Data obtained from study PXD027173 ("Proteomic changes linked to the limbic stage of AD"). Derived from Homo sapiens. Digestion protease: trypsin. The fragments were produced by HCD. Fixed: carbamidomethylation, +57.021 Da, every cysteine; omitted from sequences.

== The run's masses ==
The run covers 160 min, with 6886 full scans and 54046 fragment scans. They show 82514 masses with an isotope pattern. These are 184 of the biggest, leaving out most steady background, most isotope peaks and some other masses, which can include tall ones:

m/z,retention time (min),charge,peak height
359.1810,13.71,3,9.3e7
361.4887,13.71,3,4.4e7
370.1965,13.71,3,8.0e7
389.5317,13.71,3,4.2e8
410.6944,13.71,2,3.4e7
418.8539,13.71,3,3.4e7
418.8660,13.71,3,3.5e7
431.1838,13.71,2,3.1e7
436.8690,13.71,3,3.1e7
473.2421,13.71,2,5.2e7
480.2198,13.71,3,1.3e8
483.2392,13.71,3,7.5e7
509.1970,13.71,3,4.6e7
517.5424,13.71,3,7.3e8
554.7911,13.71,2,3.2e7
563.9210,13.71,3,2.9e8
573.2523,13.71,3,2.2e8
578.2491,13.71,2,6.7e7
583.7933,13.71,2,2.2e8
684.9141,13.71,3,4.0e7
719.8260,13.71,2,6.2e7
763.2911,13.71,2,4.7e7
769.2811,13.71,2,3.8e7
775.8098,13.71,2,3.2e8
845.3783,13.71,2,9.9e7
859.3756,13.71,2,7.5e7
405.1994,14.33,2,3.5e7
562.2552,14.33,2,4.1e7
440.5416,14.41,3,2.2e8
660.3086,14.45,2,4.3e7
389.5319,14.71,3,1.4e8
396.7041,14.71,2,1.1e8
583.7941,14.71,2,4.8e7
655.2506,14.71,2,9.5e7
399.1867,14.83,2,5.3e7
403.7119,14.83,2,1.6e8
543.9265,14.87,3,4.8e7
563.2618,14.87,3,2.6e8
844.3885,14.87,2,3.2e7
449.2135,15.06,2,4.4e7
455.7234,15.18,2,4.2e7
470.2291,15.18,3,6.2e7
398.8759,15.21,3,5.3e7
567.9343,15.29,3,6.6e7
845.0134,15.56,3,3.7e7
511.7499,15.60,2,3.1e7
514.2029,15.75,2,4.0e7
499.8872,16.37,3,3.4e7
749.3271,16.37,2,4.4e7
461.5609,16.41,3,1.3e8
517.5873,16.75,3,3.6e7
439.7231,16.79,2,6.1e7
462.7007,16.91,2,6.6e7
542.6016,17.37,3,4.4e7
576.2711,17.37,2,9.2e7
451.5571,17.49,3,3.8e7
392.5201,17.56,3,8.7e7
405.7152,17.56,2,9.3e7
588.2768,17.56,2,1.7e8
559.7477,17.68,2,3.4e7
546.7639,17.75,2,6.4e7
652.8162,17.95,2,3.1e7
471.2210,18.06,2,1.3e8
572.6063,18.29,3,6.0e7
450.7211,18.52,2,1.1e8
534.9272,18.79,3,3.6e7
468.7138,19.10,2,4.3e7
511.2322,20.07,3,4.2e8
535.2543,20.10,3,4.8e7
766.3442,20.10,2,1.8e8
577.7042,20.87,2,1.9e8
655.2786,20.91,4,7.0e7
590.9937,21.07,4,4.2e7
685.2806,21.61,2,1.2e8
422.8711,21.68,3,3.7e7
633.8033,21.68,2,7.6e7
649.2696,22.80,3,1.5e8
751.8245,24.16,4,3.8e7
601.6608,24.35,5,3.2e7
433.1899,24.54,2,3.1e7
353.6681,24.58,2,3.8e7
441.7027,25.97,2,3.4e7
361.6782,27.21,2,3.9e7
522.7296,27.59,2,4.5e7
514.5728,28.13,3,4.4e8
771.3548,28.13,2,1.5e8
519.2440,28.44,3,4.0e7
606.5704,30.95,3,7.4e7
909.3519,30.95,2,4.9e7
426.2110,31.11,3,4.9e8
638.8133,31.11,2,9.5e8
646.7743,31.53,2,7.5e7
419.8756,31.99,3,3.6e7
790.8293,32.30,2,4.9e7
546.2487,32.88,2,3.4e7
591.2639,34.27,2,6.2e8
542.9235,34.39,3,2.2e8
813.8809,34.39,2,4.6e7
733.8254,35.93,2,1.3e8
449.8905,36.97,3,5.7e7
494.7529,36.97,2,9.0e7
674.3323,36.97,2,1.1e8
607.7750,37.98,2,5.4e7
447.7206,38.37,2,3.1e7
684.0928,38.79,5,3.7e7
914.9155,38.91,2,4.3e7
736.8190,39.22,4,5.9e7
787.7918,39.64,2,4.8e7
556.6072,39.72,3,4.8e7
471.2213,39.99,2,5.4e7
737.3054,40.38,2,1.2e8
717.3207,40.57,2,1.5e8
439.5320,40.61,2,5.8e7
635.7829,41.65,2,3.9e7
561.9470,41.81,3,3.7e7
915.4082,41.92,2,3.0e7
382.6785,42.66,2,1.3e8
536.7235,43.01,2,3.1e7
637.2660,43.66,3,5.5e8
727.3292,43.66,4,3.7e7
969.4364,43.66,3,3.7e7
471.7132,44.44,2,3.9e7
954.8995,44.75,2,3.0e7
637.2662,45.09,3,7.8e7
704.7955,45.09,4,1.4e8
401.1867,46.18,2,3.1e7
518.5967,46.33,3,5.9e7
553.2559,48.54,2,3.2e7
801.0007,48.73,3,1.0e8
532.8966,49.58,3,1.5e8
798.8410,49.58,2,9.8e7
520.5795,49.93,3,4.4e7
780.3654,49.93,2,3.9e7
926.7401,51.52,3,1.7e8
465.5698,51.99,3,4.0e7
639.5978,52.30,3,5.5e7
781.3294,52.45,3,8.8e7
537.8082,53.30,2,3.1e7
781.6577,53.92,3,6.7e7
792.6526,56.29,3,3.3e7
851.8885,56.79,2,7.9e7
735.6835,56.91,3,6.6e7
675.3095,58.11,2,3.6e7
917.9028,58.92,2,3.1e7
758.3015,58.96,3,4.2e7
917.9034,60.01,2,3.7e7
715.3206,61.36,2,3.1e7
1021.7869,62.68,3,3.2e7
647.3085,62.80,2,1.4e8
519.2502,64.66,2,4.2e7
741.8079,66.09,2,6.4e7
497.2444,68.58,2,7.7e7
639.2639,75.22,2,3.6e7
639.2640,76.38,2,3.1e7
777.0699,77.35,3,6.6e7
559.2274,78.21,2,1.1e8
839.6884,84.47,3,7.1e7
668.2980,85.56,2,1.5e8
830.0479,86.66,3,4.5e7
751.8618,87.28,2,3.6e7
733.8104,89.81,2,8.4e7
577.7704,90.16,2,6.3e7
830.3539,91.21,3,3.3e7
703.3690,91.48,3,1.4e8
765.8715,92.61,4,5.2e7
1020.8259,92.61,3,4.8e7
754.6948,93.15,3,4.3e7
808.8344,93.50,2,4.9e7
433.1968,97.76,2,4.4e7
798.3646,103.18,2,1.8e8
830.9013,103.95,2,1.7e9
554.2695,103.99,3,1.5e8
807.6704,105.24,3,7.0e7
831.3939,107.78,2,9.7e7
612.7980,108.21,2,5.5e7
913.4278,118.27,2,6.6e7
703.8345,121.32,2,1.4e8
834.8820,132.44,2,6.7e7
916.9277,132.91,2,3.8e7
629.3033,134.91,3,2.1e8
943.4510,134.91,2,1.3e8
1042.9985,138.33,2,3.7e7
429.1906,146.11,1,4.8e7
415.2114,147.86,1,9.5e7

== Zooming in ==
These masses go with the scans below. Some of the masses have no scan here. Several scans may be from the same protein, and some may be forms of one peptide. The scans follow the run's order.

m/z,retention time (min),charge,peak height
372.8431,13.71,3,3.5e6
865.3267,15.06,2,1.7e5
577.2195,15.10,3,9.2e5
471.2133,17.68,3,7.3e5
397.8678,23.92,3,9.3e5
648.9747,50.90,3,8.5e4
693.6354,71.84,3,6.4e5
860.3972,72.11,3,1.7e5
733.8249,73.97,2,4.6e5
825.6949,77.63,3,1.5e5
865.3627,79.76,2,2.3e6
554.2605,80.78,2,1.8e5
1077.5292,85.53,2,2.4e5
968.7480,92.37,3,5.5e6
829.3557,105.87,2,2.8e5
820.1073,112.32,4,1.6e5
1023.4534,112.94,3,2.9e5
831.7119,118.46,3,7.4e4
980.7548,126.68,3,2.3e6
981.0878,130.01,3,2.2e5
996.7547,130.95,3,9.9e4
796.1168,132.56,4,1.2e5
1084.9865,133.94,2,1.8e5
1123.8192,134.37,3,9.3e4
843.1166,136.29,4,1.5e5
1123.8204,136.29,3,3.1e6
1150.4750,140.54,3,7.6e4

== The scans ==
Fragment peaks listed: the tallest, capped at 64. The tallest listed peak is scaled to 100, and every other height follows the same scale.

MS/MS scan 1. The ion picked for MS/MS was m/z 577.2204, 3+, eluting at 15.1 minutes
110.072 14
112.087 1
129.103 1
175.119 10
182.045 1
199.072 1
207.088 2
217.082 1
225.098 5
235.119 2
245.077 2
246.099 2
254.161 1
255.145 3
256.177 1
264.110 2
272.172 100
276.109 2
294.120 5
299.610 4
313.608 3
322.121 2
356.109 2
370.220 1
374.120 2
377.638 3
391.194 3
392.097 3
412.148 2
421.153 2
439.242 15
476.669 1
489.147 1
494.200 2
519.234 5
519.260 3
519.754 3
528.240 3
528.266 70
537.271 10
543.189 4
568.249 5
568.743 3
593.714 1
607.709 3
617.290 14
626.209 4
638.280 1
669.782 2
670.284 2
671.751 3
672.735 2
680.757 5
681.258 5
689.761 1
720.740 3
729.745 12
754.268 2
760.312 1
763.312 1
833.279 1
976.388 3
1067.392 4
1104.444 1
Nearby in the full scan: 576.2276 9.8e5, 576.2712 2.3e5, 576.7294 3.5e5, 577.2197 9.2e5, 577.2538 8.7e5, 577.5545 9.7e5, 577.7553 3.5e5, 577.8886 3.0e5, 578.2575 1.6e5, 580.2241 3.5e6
Interpreted peaks:
- y1+, 175.119
- y2+, 272.172
- y6+, 760.312
- y8+, 976.388
- y9+, 1104.444
- y11++, 669.782
- b2+, 225.098
- b3+, 392.097
- b4+, 489.147
- b4++, 245.077
- b5+, 626.209
- b5++, 313.608
- b6+, 754.268
- b6++, 377.638
- b7++, 421.153
- b9++, 543.189
- b10++, 607.709
- b12++, 729.745
- y2-H2O+, 254.161
- y2-NH3+, 255.145
- b2-H2O+, 207.088
- b3-H3PO4+, 294.120
- b7-H2O++, 412.148
- b8-H2O++, 476.669
- b9-H3PO4++, 494.200
- b12-H3PO4++, 680.757
- b12-H2O++, 720.740
- int(SE-H2O), 199.072
- int(SE), 217.082
- int(PH), 235.119
- int(EDE-H2O), 356.109
- int(EDE), 374.120
- Imm-H, 110.072
- Imm-R-NH3, 112.087
- y11++ 13C, 670.284
- b12-H3PO4++ 13C, 681.258
Proposed sequence: HSS(+79.97)PHQSEDEEDPR
Probability: 0.95
Other candidates: none close

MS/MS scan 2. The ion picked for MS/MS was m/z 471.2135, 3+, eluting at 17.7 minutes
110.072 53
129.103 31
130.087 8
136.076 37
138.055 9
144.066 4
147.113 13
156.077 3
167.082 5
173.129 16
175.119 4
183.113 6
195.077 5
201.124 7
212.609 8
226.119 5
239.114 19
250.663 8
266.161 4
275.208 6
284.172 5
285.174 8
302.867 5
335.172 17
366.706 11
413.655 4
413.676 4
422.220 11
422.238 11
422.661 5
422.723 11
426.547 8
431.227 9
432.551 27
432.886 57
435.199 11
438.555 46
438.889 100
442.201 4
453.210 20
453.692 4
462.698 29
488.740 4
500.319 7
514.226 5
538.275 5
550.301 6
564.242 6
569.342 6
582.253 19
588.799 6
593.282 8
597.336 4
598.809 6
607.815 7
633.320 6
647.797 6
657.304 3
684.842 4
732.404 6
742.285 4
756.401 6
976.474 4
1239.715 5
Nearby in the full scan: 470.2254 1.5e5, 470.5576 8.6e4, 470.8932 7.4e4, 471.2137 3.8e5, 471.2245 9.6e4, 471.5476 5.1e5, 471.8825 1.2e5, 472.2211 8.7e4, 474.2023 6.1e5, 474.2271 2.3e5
Interpreted peaks:
- y1+, 147.113
- y2+, 275.208
- y4+, 500.319
- y4++, 250.663
- b2+, 239.114
- b4+, 453.210
- b5+, 582.253
- y1-H2O+, 129.103
- y1-NH3+, 130.087
- y5-H3PO4+, 569.342
- y5-H3PO4++, 285.174
- y6-H3PO4+, 732.404
- y6-H3PO4++, 366.706
- y7-H3PO4++, 431.227
- y8-H3PO4+, 976.474
- y8-H3PO4++, 488.740
- y9-H3PO4++, 538.275
- y10-H3PO4++, 588.799
- b4-H2O+, 435.199
- b5-H2O+, 564.242
- prec-H3PO4+++, 438.555
- Imm-H, 110.072
- Imm-Y, 136.076
Proposed sequence: HTVDEYS(+79.97)PQKK
Probability: 0.99
Other candidates: none close

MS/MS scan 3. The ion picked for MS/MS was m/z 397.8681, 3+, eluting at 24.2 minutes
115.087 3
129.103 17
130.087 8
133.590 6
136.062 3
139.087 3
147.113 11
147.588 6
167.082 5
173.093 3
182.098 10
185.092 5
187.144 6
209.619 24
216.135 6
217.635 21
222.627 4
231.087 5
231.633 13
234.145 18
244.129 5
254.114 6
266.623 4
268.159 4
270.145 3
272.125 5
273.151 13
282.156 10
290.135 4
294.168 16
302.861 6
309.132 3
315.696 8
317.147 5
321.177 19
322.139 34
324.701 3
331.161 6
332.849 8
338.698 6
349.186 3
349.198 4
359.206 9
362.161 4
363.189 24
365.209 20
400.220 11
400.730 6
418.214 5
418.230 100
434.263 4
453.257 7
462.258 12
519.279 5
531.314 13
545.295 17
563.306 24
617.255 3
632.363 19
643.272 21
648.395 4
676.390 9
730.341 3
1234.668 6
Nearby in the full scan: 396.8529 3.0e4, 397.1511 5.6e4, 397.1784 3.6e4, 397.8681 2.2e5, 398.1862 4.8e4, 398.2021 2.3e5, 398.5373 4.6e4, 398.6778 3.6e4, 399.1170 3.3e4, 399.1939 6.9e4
Interpreted peaks:
- y1+, 147.113
- y2+, 234.145
- y3+, 321.177
- y4+, 418.230
- y4++, 209.619
- y5+, 531.314
- y6+, 632.363
- b2+, 294.168
- b2++, 147.588
- b3++, 231.087
- y1-H2O+, 129.103
- y1-NH3+, 130.087
- y2-H2O+, 216.135
- y4-H2O+, 400.220
- y8-H3PO4++, 400.730
- b3-H3PO4+, 363.189
- b3-H3PO4++, 182.098
- b4-H3PO4+, 462.258
- b4-H3PO4++, 231.633
- b5-H3PO4+, 563.306
- b5-H2O+, 643.272
- b5-H3PO4++, 282.156
- b5-H2O++, 322.139
- b6-H3PO4+, 676.390
- b6-H3PO4++, 338.698
- prec-H3PO4+++, 365.209
- int(PS-H2O), 167.082
- int(PS), 185.092
- int(PSS-H2O), 254.114
- int(PSS), 272.125
Proposed sequence: RHS(+79.97)VTLPSSK
Probability: 0.99
Other candidates: none close

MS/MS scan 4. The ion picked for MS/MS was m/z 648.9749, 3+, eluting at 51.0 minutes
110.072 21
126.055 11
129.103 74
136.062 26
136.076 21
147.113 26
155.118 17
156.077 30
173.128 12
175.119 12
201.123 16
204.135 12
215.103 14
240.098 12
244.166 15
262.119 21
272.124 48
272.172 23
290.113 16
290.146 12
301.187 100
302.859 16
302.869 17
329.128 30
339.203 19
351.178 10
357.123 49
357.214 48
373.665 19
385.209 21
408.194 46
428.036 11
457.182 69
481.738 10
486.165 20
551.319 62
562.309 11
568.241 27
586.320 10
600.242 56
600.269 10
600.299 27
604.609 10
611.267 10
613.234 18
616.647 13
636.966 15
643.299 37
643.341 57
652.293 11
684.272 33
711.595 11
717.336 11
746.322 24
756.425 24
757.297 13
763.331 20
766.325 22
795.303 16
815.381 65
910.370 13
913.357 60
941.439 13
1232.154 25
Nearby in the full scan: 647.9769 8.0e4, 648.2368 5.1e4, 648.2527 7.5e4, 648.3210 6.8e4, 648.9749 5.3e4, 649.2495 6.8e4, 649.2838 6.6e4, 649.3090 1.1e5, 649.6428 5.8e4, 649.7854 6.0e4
Interpreted peaks:
- y1+, 147.113
- y2+, 204.135
- y3+, 301.187
- y6+, 586.320
- y7+, 643.341
- y8+, 756.425
- b3+, 351.178
- b14++, 766.325
- y1-H2O+, 129.103
- b5-H3PO4+, 562.309
- b9-H3PO4++, 481.738
- b14-H3PO4++, 717.336
- prec-NH3+++, 643.299
- int(PSS), 272.124
- Imm-H, 110.072
Proposed sequence: VNHKT(+79.97)PSSEELGGDIPGK
Probability: 0.65
Other candidates: VNHKTPS(+79.97)SEELGGDIPGK, probability 0.20; VNHKTPSS(+79.97)EELGGDIPGK, probability 0.15
Localization is not certain.

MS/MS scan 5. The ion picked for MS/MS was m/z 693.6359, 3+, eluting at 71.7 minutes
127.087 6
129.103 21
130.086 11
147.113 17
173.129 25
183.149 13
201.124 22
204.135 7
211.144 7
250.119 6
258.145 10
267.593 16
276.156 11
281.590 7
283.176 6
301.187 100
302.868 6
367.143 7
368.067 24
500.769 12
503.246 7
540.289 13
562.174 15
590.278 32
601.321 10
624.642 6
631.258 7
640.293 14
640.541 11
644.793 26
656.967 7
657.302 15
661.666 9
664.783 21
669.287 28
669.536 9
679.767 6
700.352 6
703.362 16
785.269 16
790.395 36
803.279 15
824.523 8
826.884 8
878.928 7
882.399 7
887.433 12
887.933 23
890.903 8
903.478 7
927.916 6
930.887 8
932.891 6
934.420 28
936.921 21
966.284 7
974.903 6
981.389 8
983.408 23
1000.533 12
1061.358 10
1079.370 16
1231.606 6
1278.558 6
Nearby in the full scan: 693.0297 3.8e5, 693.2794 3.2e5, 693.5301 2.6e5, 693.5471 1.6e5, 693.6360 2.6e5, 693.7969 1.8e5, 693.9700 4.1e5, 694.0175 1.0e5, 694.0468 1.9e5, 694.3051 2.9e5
Interpreted peaks:
- y1+, 147.113
- y2+, 204.135
- y3+, 301.187
- y5+, 503.246
- y6+, 590.278
- y7+, 703.362
- y8+, 790.395
- y9+, 903.478
- y10+, 1000.533
- y10++, 500.769
- y19++, 983.408
- b2+, 201.124
- b10+, 1079.370
- y1-H2O+, 129.103
- y1-NH3+, 130.086
- y3-H2O+, 283.176
- y18-H3PO4++, 890.903
- y18-H2O++, 930.887
- y19-H3PO4++, 934.420
- y19-NH3++, 974.903
- b10-H3PO4+, 981.389
- b10-H2O+, 1061.358
- b13-H3PO4+, 1278.558
- b13-H2O++, 679.767
- a2+, 173.129
- int(PL-CO), 183.149
- int(PL), 211.144
Proposed sequence: ISEDS(+79.97)N(+0.98)HGSAPLSLSSDPGK
Probability: 0.90
Other candidates: none close

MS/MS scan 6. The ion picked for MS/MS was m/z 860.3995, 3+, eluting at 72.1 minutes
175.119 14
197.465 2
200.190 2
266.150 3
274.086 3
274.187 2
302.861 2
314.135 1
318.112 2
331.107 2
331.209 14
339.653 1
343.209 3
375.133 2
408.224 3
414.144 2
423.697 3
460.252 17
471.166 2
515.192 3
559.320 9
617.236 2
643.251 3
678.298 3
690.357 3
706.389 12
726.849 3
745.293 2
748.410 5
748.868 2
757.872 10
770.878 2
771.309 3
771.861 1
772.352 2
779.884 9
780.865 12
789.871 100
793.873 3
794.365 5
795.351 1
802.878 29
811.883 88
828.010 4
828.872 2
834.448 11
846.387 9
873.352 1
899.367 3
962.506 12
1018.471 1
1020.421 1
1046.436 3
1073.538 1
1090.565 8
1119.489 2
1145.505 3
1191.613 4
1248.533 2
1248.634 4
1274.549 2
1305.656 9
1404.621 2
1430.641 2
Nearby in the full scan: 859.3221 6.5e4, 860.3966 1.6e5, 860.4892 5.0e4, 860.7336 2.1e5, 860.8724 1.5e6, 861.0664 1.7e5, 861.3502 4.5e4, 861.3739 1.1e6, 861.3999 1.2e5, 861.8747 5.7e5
Interpreted peaks:
- y1+, 175.119
- y3+, 343.209
- y6+, 678.298
- y6++, 339.653
- y8+, 846.387
- y8++, 423.697
- y10+, 1018.471
- b5+, 408.224
- b8+, 690.357
- y8-H3PO4+, 748.410
Proposed sequence: AAPPAPNAPAAGEDTTETAPAPGT(+79.97)PAR
Probability: 0.90
Other candidates: none close

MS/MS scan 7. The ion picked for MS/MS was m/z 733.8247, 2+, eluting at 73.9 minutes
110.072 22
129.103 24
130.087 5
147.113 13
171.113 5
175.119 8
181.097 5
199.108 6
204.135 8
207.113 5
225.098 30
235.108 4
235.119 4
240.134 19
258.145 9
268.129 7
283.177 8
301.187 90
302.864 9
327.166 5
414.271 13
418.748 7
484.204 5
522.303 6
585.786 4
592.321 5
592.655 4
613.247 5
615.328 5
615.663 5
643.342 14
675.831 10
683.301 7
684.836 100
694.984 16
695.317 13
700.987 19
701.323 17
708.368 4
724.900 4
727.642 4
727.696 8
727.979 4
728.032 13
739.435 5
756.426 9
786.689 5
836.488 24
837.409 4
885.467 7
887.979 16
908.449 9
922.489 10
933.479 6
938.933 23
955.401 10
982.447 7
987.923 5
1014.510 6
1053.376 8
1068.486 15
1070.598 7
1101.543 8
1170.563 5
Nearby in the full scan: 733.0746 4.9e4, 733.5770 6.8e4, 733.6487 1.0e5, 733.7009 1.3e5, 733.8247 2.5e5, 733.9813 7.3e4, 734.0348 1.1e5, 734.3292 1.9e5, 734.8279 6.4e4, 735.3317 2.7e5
Interpreted peaks:
- y1+, 147.113
- y2+, 204.135
- y3+, 301.187
- y4+, 414.271
- y7+, 643.342
- y8+, 756.426
- y9+, 885.467
- y10+, 1014.510
- y11+, 1101.543
- y13++, 683.301
- b2+, 199.108
- b10+, 1053.376
- y1-H2O+, 129.103
- y1-NH3+, 130.087
- y3-H2O+, 283.177
- y12-H3PO4+, 1170.563
- y12-H3PO4++, 585.786
- b2-H2O+, 181.097
- b3-H3PO4+, 268.129
- b5-H3PO4+, 484.204
- b6-H3PO4+, 613.247
- b10-H3PO4+, 955.401
- b11-H3PO4+, 1068.486
- a2+, 171.113
- prec-H3PO4++, 684.836
Proposed sequence: TPS(+79.97)SEELGGDIPGK
Probability: 0.90
Other candidates: TPSS(+79.97)EELGGDIPGK, probability 0.05
Localization is not certain.

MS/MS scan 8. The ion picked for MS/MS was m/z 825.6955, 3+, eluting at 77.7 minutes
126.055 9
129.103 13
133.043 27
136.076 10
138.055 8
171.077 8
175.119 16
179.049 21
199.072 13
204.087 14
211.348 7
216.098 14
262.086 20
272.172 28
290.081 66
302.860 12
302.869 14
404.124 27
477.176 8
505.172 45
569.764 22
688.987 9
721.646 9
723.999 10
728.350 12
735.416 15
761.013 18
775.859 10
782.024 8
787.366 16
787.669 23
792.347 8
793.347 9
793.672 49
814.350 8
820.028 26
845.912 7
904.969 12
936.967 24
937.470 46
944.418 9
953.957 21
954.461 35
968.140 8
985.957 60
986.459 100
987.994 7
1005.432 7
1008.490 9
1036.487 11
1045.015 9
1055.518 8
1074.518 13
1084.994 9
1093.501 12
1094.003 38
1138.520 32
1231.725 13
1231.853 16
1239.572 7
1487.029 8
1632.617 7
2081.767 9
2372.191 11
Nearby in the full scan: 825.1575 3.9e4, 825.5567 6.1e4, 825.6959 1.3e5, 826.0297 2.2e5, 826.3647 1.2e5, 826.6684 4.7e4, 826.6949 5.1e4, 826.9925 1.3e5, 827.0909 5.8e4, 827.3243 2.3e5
Interpreted peaks:
- y1+, 175.119
- y8+, 944.418
- y10+, 1138.520
- y10++, 569.764
- y17++, 985.957
- y18++, 1036.487
- y19++, 1093.501
- b2+, 290.081
- b3+, 404.124
- b4+, 505.172
- y10-CH4SO+, 1074.518
- y17-H3PO4++, 936.967
- y17-CH4SO++, 953.957
- y19-NH3++, 1084.994
- b11-H3PO4+, 1239.572
- a1+, 133.043
- a2+, 262.086
- a4+, 477.176
- Imm-Y, 136.076
- y17-H3PO4++ 13C, 937.470
- y17-CH4SO++ 13C, 954.461
- y17++ 13C, 986.459
Proposed sequence: CENTPLIGRES(+79.97)PPPSYTSSM(+15.99)R
Probability: 0.90
Other candidates: none close

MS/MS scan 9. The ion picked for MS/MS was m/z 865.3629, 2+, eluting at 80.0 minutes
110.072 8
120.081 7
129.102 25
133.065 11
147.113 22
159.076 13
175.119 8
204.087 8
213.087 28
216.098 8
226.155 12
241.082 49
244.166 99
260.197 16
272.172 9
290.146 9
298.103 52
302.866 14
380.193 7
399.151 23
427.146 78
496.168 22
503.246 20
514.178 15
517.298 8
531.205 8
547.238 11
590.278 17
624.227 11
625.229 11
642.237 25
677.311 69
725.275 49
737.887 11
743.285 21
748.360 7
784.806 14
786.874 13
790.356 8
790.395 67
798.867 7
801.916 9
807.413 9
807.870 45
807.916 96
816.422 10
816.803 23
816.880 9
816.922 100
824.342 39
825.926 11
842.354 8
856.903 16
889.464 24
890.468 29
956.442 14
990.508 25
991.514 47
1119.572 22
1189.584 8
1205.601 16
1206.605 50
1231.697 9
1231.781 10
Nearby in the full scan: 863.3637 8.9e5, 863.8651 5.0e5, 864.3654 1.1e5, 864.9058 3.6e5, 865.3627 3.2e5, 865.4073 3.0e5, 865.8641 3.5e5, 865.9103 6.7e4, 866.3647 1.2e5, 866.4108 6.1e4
Interpreted peaks:
- y1+, 147.113
- y2+, 244.166
- y5+, 503.246
- y6+, 590.278
- y7+, 677.311
- y8+, 790.395
- y9+, 889.464
- y10+, 990.508
- y12+, 1205.601
- y1-H2O+, 129.102
- y2-H2O+, 226.155
- b2-H3PO4+, 241.082
- b3-H3PO4+, 298.103
- b4-H3PO4+, 427.146
- b5-H3PO4+, 514.178
- b6-H3PO4+, 642.237
- b7-H3PO4+, 743.285
- b8-H3PO4+, 842.354
Proposed sequence: (+42.01)-S(+79.97)EGESQTVLSSGSDPK
Probability: 0.99
Other candidates: none close

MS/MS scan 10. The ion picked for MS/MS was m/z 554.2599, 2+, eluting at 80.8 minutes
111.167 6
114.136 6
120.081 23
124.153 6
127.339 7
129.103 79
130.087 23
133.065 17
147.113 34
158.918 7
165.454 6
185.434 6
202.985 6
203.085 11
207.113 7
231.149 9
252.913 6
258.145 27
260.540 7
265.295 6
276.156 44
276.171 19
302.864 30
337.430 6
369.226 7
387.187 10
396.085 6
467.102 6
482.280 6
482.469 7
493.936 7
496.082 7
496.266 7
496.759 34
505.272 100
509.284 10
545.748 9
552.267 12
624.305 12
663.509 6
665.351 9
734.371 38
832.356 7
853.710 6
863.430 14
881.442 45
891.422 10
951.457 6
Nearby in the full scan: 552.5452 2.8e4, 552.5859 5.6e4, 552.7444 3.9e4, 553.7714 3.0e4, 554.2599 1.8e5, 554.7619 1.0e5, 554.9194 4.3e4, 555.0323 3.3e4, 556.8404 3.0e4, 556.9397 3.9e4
Interpreted peaks:
- y1+, 147.113
- y2+, 276.156
- y4+, 552.267
- y5+, 665.351
- b2+, 276.171
- y1-H2O+, 129.103
- y1-NH3+, 130.087
- y2-H2O+, 258.145
- y3-H2O+, 387.187
- y6-H3PO4+, 734.371
- y7-H3PO4+, 881.442
- b7-H3PO4+, 863.430
- prec-H3PO4++, 505.272
- prec-NH3++, 545.748
- Imm-F, 120.081
Proposed sequence: KFS(+79.97)IFEEK
Probability: 0.99
Other candidates: none close

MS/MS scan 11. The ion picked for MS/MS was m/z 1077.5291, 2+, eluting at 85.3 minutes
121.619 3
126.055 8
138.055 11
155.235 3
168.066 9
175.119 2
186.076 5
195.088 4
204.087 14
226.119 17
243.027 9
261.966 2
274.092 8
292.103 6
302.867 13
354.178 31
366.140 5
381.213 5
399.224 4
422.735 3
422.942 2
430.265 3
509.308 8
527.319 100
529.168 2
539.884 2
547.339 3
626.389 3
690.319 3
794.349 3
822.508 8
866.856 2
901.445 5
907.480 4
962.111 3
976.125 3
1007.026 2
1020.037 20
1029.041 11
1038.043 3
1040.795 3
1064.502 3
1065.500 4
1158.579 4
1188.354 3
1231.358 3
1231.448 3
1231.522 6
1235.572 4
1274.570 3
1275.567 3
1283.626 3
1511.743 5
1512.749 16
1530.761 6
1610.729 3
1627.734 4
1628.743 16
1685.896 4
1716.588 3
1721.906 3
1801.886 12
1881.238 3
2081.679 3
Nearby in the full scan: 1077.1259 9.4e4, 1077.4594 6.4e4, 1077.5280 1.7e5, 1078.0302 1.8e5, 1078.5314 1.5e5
Interpreted peaks:
- y4+, 430.265
- y5+, 527.319
- y6+, 626.389
- y8+, 822.508
- b2+, 226.119
- b3+, 354.178
- b9+, 1064.502
- b14+, 1627.734
- y5-H2O+, 509.308
- b6-NH3+, 690.319
- int(VPPS), 381.213
- b9+ 13C, 1065.500
Proposed sequence: PQQPQQEEVTS(+79.97)PVVPPSVK
Probability: 0.75
Other candidates: PQQPQQEEVT(+79.97)SPVVPPSVK, probability 0.10
Localization is not certain.

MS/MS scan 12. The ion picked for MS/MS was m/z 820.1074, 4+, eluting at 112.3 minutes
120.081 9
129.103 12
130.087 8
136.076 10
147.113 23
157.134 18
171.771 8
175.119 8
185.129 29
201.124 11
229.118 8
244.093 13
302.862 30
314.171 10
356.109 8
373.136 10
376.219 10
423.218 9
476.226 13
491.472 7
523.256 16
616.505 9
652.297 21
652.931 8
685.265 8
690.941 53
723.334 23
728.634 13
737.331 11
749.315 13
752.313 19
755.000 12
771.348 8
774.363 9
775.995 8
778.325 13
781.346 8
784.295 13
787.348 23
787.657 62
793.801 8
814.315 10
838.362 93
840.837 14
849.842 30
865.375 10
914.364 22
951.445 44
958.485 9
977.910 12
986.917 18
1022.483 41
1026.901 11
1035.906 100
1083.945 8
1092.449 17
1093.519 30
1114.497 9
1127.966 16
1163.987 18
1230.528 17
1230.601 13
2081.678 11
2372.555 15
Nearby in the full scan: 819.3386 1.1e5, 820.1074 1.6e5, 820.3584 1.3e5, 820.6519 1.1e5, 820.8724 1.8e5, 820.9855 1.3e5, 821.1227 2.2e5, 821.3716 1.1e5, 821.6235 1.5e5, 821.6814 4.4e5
Interpreted peaks:
- y1+, 147.113
- y3+, 376.219
- y4+, 523.256
- y5+, 652.297
- y6+, 723.334
- y7+, 838.362
- y8+, 951.445
- y8++, 476.226
- y9+, 1022.483
- y10+, 1093.519
- b2++, 129.103
- b15++, 849.842
- b16++, 914.364
- b18++, 1035.906
- b18+++, 690.941
- b19++, 1092.449
- b19+++, 728.634
- b20++, 1127.966
- b20+++, 752.313
- b21+++, 775.995
- y1-NH3+, 130.087
- y7-CH4SO+, 774.363
- y9-CH4SO+, 958.485
- b14-H2O++, 784.295
- b15-H2O++, 840.837
- b16-H3PO4++, 865.375
- b18-H3PO4++, 986.917
- b18-H2O++, 1026.901
- b19-NH3++, 1083.945
- b21-H3PO4++, 1114.497
- int(LA-CO), 157.134
- int(LA), 185.129
- int(DL-CO), 201.124
- int(DL), 229.118
- int(QD), 244.093
- int(EQD), 373.136
Proposed sequence: KKSEPS(+79.97)S(+79.97)PDHGSSTIEQDLAALDAEM(+15.99)TQK at M+1
Probability: 0.25
Other candidates: KKS(+79.97)EPSS(+79.97)PDHGSSTIEQDLAALDAEM(+15.99)TQK at M+1, probability 0.25; KKSEPSS(+79.97)PDHGSS(+79.97)TIEQDLAALDAEM(+15.99)TQK at M+1, probability 0.10; KKSEPSS(+79.97)PDHGS(+79.97)STIEQDLAALDAEM(+15.99)TQK at M+1, probability 0.10
Localization is not certain.

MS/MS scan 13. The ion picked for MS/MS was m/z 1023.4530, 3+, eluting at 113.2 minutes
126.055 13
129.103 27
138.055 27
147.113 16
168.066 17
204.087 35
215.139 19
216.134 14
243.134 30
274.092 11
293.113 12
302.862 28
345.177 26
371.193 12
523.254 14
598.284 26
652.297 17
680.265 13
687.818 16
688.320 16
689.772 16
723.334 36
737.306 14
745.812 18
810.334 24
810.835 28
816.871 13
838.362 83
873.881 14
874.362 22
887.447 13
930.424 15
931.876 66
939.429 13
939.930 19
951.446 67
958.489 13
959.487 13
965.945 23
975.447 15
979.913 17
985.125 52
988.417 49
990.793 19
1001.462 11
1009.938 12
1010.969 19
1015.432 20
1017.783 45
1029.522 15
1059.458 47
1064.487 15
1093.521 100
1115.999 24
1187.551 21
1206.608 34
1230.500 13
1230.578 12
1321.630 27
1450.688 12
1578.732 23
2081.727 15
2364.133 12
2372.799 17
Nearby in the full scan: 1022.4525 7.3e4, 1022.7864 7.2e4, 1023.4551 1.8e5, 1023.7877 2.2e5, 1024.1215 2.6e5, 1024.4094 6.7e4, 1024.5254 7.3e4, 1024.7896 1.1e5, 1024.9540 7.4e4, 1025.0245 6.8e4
Interpreted peaks:
- y1+, 147.113
- y4+, 523.254
- y5+, 652.297
- y6+, 723.334
- y7+, 838.362
- y8+, 951.446
- y10+, 1093.521
- y11+, 1206.608
- y12+, 1321.630
- y14+, 1578.732
- b2+, 216.134
- b3+, 345.177
- b14++, 745.812
- b15++, 810.334
- b16++, 874.362
- b17++, 931.876
- b18++, 988.417
- b20++, 1059.458
- b21++, 1115.999
- y1-H2O+, 129.103
- y8-CH4SO+, 887.447
- y9-CH4SO+, 958.489
- y10-CH4SO+, 1029.522
- y18-NH3++, 975.447
- b6-H3PO4+, 598.284
- b13-H2O++, 680.265
- b18-H3PO4++, 939.429
- b18-NH3++, 979.913
- b19-NH3++, 1015.432
- prec-H3PO4+++, 990.793
- prec-NH3+++, 1017.783
- int(TI), 215.139
- int(IE), 243.134
- int(IEQ), 371.193
- b15++ 13C, 810.835
- b18-H3PO4++ 13C, 939.930
- y9-CH4SO+ 13C, 959.487
Proposed sequence: KSEPSS(+79.97)PDHGSSTIEQDLAALDAEM(+15.99)TQK
Probability: 0.45
Other candidates: KSEPS(+79.97)SPDHGSSTIEQDLAALDAEM(+15.99)TQK, probability 0.40; KSEPSSPDHGS(+79.97)STIEQDLAALDAEM(+15.99)TQK, probability 0.05
Localization is not certain.

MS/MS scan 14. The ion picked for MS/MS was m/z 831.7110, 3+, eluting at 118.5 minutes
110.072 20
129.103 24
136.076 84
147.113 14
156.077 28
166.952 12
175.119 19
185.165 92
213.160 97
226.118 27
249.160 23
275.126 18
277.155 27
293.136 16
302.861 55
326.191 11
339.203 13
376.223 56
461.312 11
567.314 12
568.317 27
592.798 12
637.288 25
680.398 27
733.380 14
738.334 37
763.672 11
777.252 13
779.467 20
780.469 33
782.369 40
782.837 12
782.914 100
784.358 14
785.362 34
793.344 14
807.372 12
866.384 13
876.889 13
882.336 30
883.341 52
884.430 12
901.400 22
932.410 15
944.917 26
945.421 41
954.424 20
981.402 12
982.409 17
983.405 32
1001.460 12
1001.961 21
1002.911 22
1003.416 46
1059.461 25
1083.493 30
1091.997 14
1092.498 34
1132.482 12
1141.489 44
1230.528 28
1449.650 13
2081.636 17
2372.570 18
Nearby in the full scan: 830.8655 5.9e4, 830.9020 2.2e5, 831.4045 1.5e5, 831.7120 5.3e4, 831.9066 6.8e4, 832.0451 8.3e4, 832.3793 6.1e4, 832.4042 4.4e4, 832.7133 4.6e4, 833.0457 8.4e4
Interpreted peaks:
- y1+, 156.077
- y2+, 293.136
- y5+, 637.288
- y6+, 738.334
- y7+, 901.400
- y9+, 1059.461
- y17++, 1002.911
- b2+, 213.160
- b3+, 376.223
- y2-H2O+, 275.126
- y19-NH3++, 1132.482
- b19-H2O++, 1091.997
- a2+, 185.165
- Imm-H, 110.072
- Imm-Y, 136.076
- y17++ 13C, 1003.416
- b19-H2O++ 13C, 1092.498
Proposed sequence: VLYLSAFTS(+79.97)KDEGTYTCALHH
Probability: 0.45
Other candidates: VLYLSAFT(+79.97)SKDEGTYTCALHH, probability 0.15; VLYLS(+79.97)AFTSKDEGTYTCALHH, probability 0.15; VLYLSAFTSKDEGT(+79.97)YTCALHH, probability 0.10
Localization is not certain.

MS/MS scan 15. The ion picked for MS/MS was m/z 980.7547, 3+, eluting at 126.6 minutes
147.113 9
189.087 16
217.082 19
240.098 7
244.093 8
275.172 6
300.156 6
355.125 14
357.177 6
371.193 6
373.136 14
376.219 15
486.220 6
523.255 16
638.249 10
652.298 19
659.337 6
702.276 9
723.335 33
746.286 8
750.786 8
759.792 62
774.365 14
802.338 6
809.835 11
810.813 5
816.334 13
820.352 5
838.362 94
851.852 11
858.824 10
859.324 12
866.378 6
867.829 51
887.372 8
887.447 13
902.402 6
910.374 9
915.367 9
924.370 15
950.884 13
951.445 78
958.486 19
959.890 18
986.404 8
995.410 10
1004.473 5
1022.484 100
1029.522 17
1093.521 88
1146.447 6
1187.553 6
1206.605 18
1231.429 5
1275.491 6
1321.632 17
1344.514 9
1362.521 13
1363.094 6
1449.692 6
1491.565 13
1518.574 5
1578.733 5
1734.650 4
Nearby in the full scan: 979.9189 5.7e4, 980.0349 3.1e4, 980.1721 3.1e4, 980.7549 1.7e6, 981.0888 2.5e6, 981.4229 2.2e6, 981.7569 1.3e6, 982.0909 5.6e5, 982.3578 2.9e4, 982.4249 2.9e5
Interpreted peaks:
- y1+, 147.113
- y2+, 275.172
- y3+, 376.219
- y4+, 523.255
- y5+, 652.298
- y6+, 723.335
- y7+, 838.362
- y8+, 951.445
- y9+, 1022.484
- y10+, 1093.521
- y11+, 1206.605
- y12+, 1321.632
- y13+, 1449.692
- y14+, 1578.733
- b2+, 217.082
- b13+, 1362.521
- b14+, 1491.565
- b14++, 746.286
- b16+, 1734.650
- b16++, 867.829
- b17++, 924.370
- b18++, 959.890
- b19++, 995.410
- y6-CH4SO+, 659.337
- y7-CH4SO+, 774.365
- y7-H2O+, 820.352
- y8-CH4SO+, 887.447
- y9-CH4SO+, 958.486
- y9-H2O+, 1004.473
- y10-CH4SO+, 1029.522
- b12-H2O+, 1231.429
- b13-H2O+, 1344.514
- b16-H2O++, 858.824
- b17-H2O++, 915.367
- b18-H2O++, 950.884
- b19-H2O++, 986.404
- a2+, 189.087
- int(QD), 244.093
- int(DLA), 300.156
- int(EQD-H2O), 355.125
- int(QDL), 357.177
- int(IEQ), 371.193
- int(EQD), 373.136
- int(IEQD), 486.220
- b16-H2O++ 13C, 859.324
Proposed sequence: SEPSS(+79.97)PDHGSSTIEQDLAALDAEM(+15.99)TQK
Probability: 0.65
Other candidates: SEPS(+79.97)SPDHGSSTIEQDLAALDAEM(+15.99)TQK, probability 0.20; SEPSSPDHGS(+79.97)STIEQDLAALDAEM(+15.99)TQK, probability 0.10
Localization is not certain.

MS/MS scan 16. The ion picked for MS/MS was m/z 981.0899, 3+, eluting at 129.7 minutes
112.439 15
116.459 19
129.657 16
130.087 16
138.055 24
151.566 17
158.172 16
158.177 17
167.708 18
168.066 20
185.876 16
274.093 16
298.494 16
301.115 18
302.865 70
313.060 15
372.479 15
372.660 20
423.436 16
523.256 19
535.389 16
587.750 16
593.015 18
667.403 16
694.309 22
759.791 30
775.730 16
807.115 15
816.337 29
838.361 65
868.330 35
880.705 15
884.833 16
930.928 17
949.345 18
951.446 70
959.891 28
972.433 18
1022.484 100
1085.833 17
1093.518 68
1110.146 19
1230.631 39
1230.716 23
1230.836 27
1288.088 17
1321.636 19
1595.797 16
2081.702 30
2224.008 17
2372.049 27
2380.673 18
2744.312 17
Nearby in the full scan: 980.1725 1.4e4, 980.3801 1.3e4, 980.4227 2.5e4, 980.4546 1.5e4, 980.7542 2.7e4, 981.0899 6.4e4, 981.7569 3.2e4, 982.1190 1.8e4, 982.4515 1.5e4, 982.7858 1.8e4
Interpreted peaks:
- y4+, 523.256
- y7+, 838.361
- y8+, 951.446
- y9+, 1022.484
- y10+, 1093.518
- y12+, 1321.636
- b18++, 959.891
- y1-NH3+, 130.087
Proposed sequence: SEPSS(+79.97)PDHGSSTIEQDLAALDAEM(+15.99)TQK at M+1
Probability: 0.25
Other candidates: S(+79.97)EPSSPDHGSSTIEQDLAALDAEM(+15.99)TQK at M+1, probability 0.10; SEPS(+79.97)SPDHGSSTIEQDLAALDAEM(+15.99)TQK at M+1, probability 0.10; SEPSSPDHGS(+79.97)STIEQDLAALDAEM(+15.99)TQK at M+1, probability 0.05
Localization is not certain.

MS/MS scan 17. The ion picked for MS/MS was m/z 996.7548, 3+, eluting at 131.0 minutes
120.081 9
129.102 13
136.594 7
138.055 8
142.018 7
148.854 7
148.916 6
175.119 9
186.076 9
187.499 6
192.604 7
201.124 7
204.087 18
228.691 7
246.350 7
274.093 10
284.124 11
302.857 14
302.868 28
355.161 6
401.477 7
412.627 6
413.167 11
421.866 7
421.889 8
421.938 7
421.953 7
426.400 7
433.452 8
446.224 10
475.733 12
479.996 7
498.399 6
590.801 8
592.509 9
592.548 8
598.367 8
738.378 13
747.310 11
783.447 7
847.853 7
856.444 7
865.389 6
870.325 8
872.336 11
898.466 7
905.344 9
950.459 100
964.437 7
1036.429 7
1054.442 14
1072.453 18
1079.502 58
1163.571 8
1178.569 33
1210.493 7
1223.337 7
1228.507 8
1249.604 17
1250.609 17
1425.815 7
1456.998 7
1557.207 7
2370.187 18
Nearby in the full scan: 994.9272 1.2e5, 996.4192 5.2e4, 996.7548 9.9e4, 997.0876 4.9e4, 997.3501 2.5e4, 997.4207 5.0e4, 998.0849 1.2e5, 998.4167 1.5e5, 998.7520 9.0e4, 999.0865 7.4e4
Interpreted peaks:
- y1+, 175.119
- y6+, 738.378
- y8+, 950.459
- y8++, 475.733
- y9+, 1079.502
- y10+, 1178.569
- y11+, 1249.604
- b7+, 872.336
- b9+, 1072.453
- b16++, 905.344
- b9-H2O+, 1054.442
- b11-H3PO4+, 1228.507
- int(SL), 201.124
- int(PDA), 284.124
- int(PDAE), 413.167
- Imm-F, 120.081
- y11+ 13C, 1250.609
Proposed sequence: EHNSM(+15.99)WASLSS(+79.97)PDAEAVEPDFSSIER at M+1
Probability: 0.65
Other candidates: EHNSM(+15.99)WASLS(+79.97)SPDAEAVEPDFSSIER at M+1, probability 0.20
Localization is not certain.

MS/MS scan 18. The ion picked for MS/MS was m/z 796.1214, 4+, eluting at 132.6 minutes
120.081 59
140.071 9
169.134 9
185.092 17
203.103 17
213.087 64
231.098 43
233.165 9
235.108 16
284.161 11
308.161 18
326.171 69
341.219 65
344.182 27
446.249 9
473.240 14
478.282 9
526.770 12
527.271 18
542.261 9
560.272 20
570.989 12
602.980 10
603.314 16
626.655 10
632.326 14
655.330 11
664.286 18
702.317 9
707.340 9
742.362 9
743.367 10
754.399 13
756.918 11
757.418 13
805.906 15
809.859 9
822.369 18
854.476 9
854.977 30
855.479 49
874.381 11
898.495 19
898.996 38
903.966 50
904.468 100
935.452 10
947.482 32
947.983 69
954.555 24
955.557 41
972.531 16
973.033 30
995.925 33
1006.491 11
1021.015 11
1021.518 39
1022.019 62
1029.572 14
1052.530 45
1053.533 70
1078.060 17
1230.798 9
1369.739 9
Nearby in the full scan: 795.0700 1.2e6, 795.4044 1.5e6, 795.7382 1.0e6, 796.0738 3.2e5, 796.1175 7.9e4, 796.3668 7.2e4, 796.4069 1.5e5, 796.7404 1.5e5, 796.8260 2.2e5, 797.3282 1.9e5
Interpreted peaks:
- y6+, 707.340
- y7+, 822.369
- y8+, 935.452
- y9+, 1006.491
- b15++, 809.859
- b16++, 874.381
- b18++, 995.925
- b18+++, 664.286
Proposed sequence: KKSEPSS(+79.97)PDHGSSTIEQDLAALDAEMTQK at M+1
Probability: 0.20
Other candidates: KKSEPS(+79.97)SPDHGSSTIEQDLAALDAEMTQK at M+1, probability 0.10; KKS(+79.97)EPSSPDHGSSTIEQDLAALDAEMTQK at M+1, probability 0.10
Localization is not certain.

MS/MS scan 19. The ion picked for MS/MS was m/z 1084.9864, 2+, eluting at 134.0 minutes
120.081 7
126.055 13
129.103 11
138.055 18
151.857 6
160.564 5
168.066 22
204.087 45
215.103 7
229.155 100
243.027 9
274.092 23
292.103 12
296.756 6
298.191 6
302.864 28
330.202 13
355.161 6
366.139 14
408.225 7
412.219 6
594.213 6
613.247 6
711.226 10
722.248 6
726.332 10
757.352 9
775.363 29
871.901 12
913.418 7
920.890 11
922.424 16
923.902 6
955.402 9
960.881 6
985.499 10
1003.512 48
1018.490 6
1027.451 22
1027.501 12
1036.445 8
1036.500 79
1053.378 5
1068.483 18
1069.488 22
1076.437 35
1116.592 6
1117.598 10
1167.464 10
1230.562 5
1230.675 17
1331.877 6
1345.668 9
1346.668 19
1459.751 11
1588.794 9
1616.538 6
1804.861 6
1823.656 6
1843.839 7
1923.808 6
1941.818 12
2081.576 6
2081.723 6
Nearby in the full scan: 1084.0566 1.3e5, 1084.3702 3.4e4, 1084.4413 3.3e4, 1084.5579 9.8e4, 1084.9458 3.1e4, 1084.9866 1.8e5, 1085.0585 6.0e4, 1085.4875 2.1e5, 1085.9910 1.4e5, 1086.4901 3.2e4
Against scan 7, this peptide measures about 702.32 Da heavier. Shared peaks include scan 7's b10+. Shifted by that mass: that scan's y3+ to 1003.512 (y9+ here), y4+ to 1116.592 (y10+ here), y7+ to 1345.668 (y13+ here).
Interpreted peaks:
- y2+, 229.155
- y3+, 330.202
- y9+, 1003.512
- y10+, 1116.592
- y13+, 1345.668
- b6+, 711.226
- b10+, 1053.378
- y9-H2O+, 985.499
- b4-H3PO4+, 355.161
- b6-H3PO4+, 613.247
- b7-H3PO4+, 726.332
- b10-H3PO4+, 955.402
- b11-H3PO4+, 1068.483
- b18-NH3+, 1923.808
- int(PGKE), 412.219
- Imm-F, 120.081
- b11-H3PO4+ 13C, 1069.488
Proposed sequence: T(+79.97)PSSEELGGDIPGKEFDTPL
Probability: 0.60
Other candidates: TPSS(+79.97)EELGGDIPGKEFDTPL, probability 0.15; TPS(+79.97)SEELGGDIPGKEFDTPL, probability 0.15
Localization is not certain.

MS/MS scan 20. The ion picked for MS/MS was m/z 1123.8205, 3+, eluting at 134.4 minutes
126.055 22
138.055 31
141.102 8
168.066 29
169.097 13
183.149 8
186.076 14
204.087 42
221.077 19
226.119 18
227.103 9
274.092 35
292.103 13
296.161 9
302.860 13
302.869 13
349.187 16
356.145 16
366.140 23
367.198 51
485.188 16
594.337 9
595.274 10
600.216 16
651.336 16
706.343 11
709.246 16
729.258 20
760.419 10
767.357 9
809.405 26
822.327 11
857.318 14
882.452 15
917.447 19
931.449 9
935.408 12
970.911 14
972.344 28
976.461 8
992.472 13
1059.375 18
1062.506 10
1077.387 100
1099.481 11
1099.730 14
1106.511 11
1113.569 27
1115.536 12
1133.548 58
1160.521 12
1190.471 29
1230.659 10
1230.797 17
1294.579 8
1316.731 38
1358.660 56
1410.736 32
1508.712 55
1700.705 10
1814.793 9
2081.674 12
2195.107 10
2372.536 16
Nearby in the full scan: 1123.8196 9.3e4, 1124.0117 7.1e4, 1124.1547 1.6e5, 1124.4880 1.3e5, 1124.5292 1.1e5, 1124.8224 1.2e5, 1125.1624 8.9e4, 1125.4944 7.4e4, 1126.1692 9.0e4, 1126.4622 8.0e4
Interpreted peaks:
- y2+, 221.077
- y10+, 1077.387
- y11+, 1190.471
- b2+, 169.097
- b4+, 367.198
- b11+, 1062.506
- b12+, 1133.548
- b14+, 1358.660
- y10-H2O+, 1059.375
- b4-H2O+, 349.187
- b12-H2O+, 1115.536
- b22-H3PO4+, 2195.107
- a2+, 141.102
- int(PPT), 296.161
- int(PEE), 356.145
- int(PEEE), 485.188
- int(PPPSTD), 595.274
- int(PEEED), 600.216
- int(PDSS(+79.97)LE), 709.246
- int(PEEEDE), 729.258
Proposed sequence: APPTPPPSTDTAPQPDSS(+79.97)LEILPEEEDEGADS
Probability: 0.45
Other candidates: APPTPPPSTDTAPQPDS(+79.97)SLEILPEEEDEGADS, probability 0.40
Localization is not certain.

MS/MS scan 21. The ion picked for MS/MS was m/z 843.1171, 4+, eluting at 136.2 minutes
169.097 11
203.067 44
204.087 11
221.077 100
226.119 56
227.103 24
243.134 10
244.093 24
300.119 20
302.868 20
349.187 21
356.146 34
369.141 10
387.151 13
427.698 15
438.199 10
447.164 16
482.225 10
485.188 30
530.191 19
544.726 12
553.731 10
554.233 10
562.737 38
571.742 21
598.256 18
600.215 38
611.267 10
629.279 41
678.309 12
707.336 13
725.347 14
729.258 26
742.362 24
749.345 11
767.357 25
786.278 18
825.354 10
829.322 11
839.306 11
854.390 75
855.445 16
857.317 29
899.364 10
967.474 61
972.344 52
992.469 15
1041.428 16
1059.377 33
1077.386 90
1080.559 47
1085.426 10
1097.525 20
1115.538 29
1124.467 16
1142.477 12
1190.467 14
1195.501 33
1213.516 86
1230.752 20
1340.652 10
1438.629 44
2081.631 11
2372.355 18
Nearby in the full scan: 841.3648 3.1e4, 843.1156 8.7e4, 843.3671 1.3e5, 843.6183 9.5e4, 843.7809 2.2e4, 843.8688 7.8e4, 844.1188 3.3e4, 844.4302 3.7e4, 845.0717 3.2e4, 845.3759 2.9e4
Interpreted peaks:
- y2+, 221.077
- y10+, 1077.386
- y11+, 1190.467
- b2+, 169.097
- b4+, 447.164
- b8+, 825.354
- b10+, 1041.428
- b11+, 1142.477
- b12+, 1213.516
- b14+, 1438.629
- y2-H2O+, 203.067
- y10-H2O+, 1059.377
- b4-H3PO4+, 349.187
- b11-H2O+, 1124.467
- b12-H3PO4+, 1115.538
- b12-H2O+, 1195.501
- b14-H3PO4+, 1340.652
- int(GAD), 244.093
- int(PDS), 300.119
- int(PEE), 356.146
- int(PDSS), 387.151
- int(PQPD), 438.199
- int(PEEE), 485.188
- int(PEEED), 600.215
- int(PDSSLE), 629.279
- int(PEEEDE), 729.258
Proposed sequence: APPT(+79.97)PPPSTDTAPQPDSSLEILPEEEDEGADS
Probability: 0.90
Other candidates: none close

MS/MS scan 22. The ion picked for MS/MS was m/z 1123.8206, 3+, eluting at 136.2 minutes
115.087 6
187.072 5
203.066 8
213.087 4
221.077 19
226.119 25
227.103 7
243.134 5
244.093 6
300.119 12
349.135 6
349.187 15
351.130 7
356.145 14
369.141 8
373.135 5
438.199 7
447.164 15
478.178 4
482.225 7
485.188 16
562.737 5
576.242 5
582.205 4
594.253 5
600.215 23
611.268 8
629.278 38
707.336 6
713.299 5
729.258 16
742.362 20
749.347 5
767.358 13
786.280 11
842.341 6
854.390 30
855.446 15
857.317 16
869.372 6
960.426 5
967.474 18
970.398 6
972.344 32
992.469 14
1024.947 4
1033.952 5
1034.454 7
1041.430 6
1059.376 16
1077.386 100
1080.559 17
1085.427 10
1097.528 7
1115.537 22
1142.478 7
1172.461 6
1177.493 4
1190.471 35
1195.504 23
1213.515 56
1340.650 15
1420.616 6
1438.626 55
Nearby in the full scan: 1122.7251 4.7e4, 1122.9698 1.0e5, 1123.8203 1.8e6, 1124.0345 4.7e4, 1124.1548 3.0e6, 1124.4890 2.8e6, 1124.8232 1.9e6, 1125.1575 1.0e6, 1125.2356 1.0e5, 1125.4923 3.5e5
The same neutral mass as scan 21, at another charge and at about the same time. Shared peaks include scan 21's b4+, b10+, b11+, b12+, b14+, y2+, y10+ and y11+.
Interpreted peaks:
- y2+, 221.077
- y4+, 349.135
- y5+, 478.178
- y10+, 1077.386
- y11+, 1190.471
- b4+, 447.164
- b10+, 1041.430
- b11+, 1142.478
- b12+, 1213.515
- b14+, 1438.626
- y2-H2O+, 203.066
- y10-H2O+, 1059.376
- y11-H2O+, 1172.461
- b4-H3PO4+, 349.187
- b12-H3PO4+, 1115.537
- b12-H2O+, 1195.504
- b14-H3PO4+, 1340.650
- b14-H2O+, 1420.616
- int(EG), 187.072
- int(PD), 213.087
- int(PQ), 226.119
- int(PE), 227.103
- int(LE), 243.134
- int(GAD), 244.093
- int(PDS), 300.119
- int(PEE), 356.145
- int(DEGA), 373.135
- int(PQPD), 438.199
- int(PEEE), 485.188
- int(PEEED), 600.215
- int(PDSSLE), 629.278
- int(PEEEDE), 729.258
Proposed sequence: APPT(+79.97)PPPSTDTAPQPDSSLEILPEEEDEGADS
Probability: 0.85
Other candidates: none close

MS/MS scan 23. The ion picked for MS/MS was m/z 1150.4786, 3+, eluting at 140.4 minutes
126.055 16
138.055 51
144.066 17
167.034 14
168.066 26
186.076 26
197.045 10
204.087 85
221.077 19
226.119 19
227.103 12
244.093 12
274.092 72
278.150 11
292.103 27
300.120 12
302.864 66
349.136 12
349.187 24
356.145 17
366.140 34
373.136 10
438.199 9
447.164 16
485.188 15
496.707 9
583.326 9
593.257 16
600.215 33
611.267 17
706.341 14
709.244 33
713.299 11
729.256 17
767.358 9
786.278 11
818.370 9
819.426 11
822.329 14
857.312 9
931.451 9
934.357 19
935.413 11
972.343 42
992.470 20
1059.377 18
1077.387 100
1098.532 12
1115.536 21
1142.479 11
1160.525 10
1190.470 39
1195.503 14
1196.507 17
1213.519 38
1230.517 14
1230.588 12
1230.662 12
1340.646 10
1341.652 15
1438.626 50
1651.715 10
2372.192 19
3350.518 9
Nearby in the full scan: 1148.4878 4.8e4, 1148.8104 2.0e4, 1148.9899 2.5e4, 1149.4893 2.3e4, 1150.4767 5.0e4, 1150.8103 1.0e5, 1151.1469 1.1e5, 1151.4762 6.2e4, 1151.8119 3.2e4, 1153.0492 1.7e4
Interpreted peaks:
- y2+, 221.077
- y4+, 349.136
- y10+, 1077.387
- y11+, 1190.470
- b4+, 447.164
- b11+, 1142.479
- b12+, 1213.519
- b14+, 1438.626
- y10-H2O+, 1059.377
- b4-H3PO4+, 349.187
- b12-H3PO4+, 1115.536
- b12-H2O+, 1195.503
- b14-H3PO4+, 1340.646
- int(GAD), 244.093
- int(PDS), 300.120
- int(PEE), 356.145
- int(DEGA), 373.136
- int(PQPD), 438.199
- int(PEEE), 485.188
- int(PEEED), 600.215
- int(PDSS(+79.97)LE), 709.244
- int(PEEEDE), 729.256
- b12-H2O+ 13C, 1196.507
- b14-H3PO4+ 13C, 1341.652
Proposed sequence: APPT(+79.97)PPPSTDTAPQPDSS(+79.97)LEILPEEEDEGADS
Probability: 0.45
Other candidates: APPT(+79.97)PPPSTDTAPQPDS(+79.97)SLEILPEEEDEGADS, probability 0.40
Localization is not certain.

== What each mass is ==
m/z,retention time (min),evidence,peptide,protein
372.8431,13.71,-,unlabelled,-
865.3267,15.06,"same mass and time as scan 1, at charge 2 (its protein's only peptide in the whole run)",HSS(+79.97)PHQSEDEEDPR,GYS1 (rests on one peptide)
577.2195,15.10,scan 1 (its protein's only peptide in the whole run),HSS(+79.97)PHQSEDEEDPR,GYS1 (rests on one peptide)
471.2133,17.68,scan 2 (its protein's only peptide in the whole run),HTVDEYS(+79.97)PQKK,RAPGEF5 (rests on one peptide)
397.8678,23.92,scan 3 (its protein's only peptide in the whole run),RHS(+79.97)VTLPSSK,ZFP36L1 (rests on one peptide)
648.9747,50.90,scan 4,VNHKT(+79.97)PSSEELGGDIPGK (site uncertain),PLCB1
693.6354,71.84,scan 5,ISEDS(+79.97)N(+0.98)HGSAPLSLSSDPGK,PLCB1
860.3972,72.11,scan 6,AAPPAPNAPAAGEDTTETAPAPGT(+79.97)PAR,GAS2L1
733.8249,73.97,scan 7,TPS(+79.97)SEELGGDIPGK (site uncertain),PLCB1
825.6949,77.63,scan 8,CENTPLIGRES(+79.97)PPPSYTSSM(+15.99)R,TTYH3
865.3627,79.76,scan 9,(+42.01)-S(+79.97)EGESQTVLSSGSDPK,NRBP1
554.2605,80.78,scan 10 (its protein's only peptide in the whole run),KFS(+79.97)IFEEK,RWDD2B (rests on one peptide)
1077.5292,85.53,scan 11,PQQPQQEEVTS(+79.97)PVVPPSVK (site uncertain),NRBP1
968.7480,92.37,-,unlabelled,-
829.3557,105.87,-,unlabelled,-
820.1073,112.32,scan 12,KKSEPS(+79.97)S(+79.97)PDHGSSTIEQDLAALDAEM(+15.99)TQK at M+1 (only a guess),"PLCB1, if the peptide is right"
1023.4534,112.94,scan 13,KSEPSS(+79.97)PDHGSSTIEQDLAALDAEM(+15.99)TQK (site uncertain),PLCB1
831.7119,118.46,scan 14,VLYLSAFTS(+79.97)KDEGTYTCALHH (site uncertain),THY1
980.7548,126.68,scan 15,SEPSS(+79.97)PDHGSSTIEQDLAALDAEM(+15.99)TQK (site uncertain),PLCB1
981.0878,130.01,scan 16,SEPSS(+79.97)PDHGSSTIEQDLAALDAEM(+15.99)TQK at M+1 (only a guess),"PLCB1, if the peptide is right"
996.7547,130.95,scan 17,EHNSM(+15.99)WASLSS(+79.97)PDAEAVEPDFSSIER at M+1 (site uncertain),INF2
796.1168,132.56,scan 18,KKSEPSS(+79.97)PDHGSSTIEQDLAALDAEMTQK at M+1 (only a guess),"PLCB1, if the peptide is right"
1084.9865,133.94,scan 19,T(+79.97)PSSEELGGDIPGKEFDTPL (site uncertain),PLCB1
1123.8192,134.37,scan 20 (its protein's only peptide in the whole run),APPTPPPSTDTAPQPDSS(+79.97)LEILPEEEDEGADS (site uncertain),TBC1D17 (rests on one peptide)
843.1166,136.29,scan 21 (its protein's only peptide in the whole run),APPT(+79.97)PPPSTDTAPQPDSSLEILPEEEDEGADS,TBC1D17 (rests on one peptide)
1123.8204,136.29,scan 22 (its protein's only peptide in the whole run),APPT(+79.97)PPPSTDTAPQPDSSLEILPEEEDEGADS,TBC1D17 (rests on one peptide)
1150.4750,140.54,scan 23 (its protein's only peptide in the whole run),APPT(+79.97)PPPSTDTAPQPDSS(+79.97)LEILPEEEDEGADS (site uncertain),TBC1D17 (rests on one peptide)

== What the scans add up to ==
- Scans 4, 5, 7, 13, 15 and 19: 6 peptides of 1-phosphatidylinositol 4,5-bisphosphate phosphodiesterase beta-1 (PLCB1, Q9NQ66). These scans cover residues 977-1004 and 1173-1216 of its 1216 residues. Scans 12, 16 and 18 may belong here too.
- Scans 9 and 11: 2 peptides of Nuclear receptor-binding protein (NRBP1, Q9UHY1). These scans cover residues 2-17 and 412-430 of its 535 residues.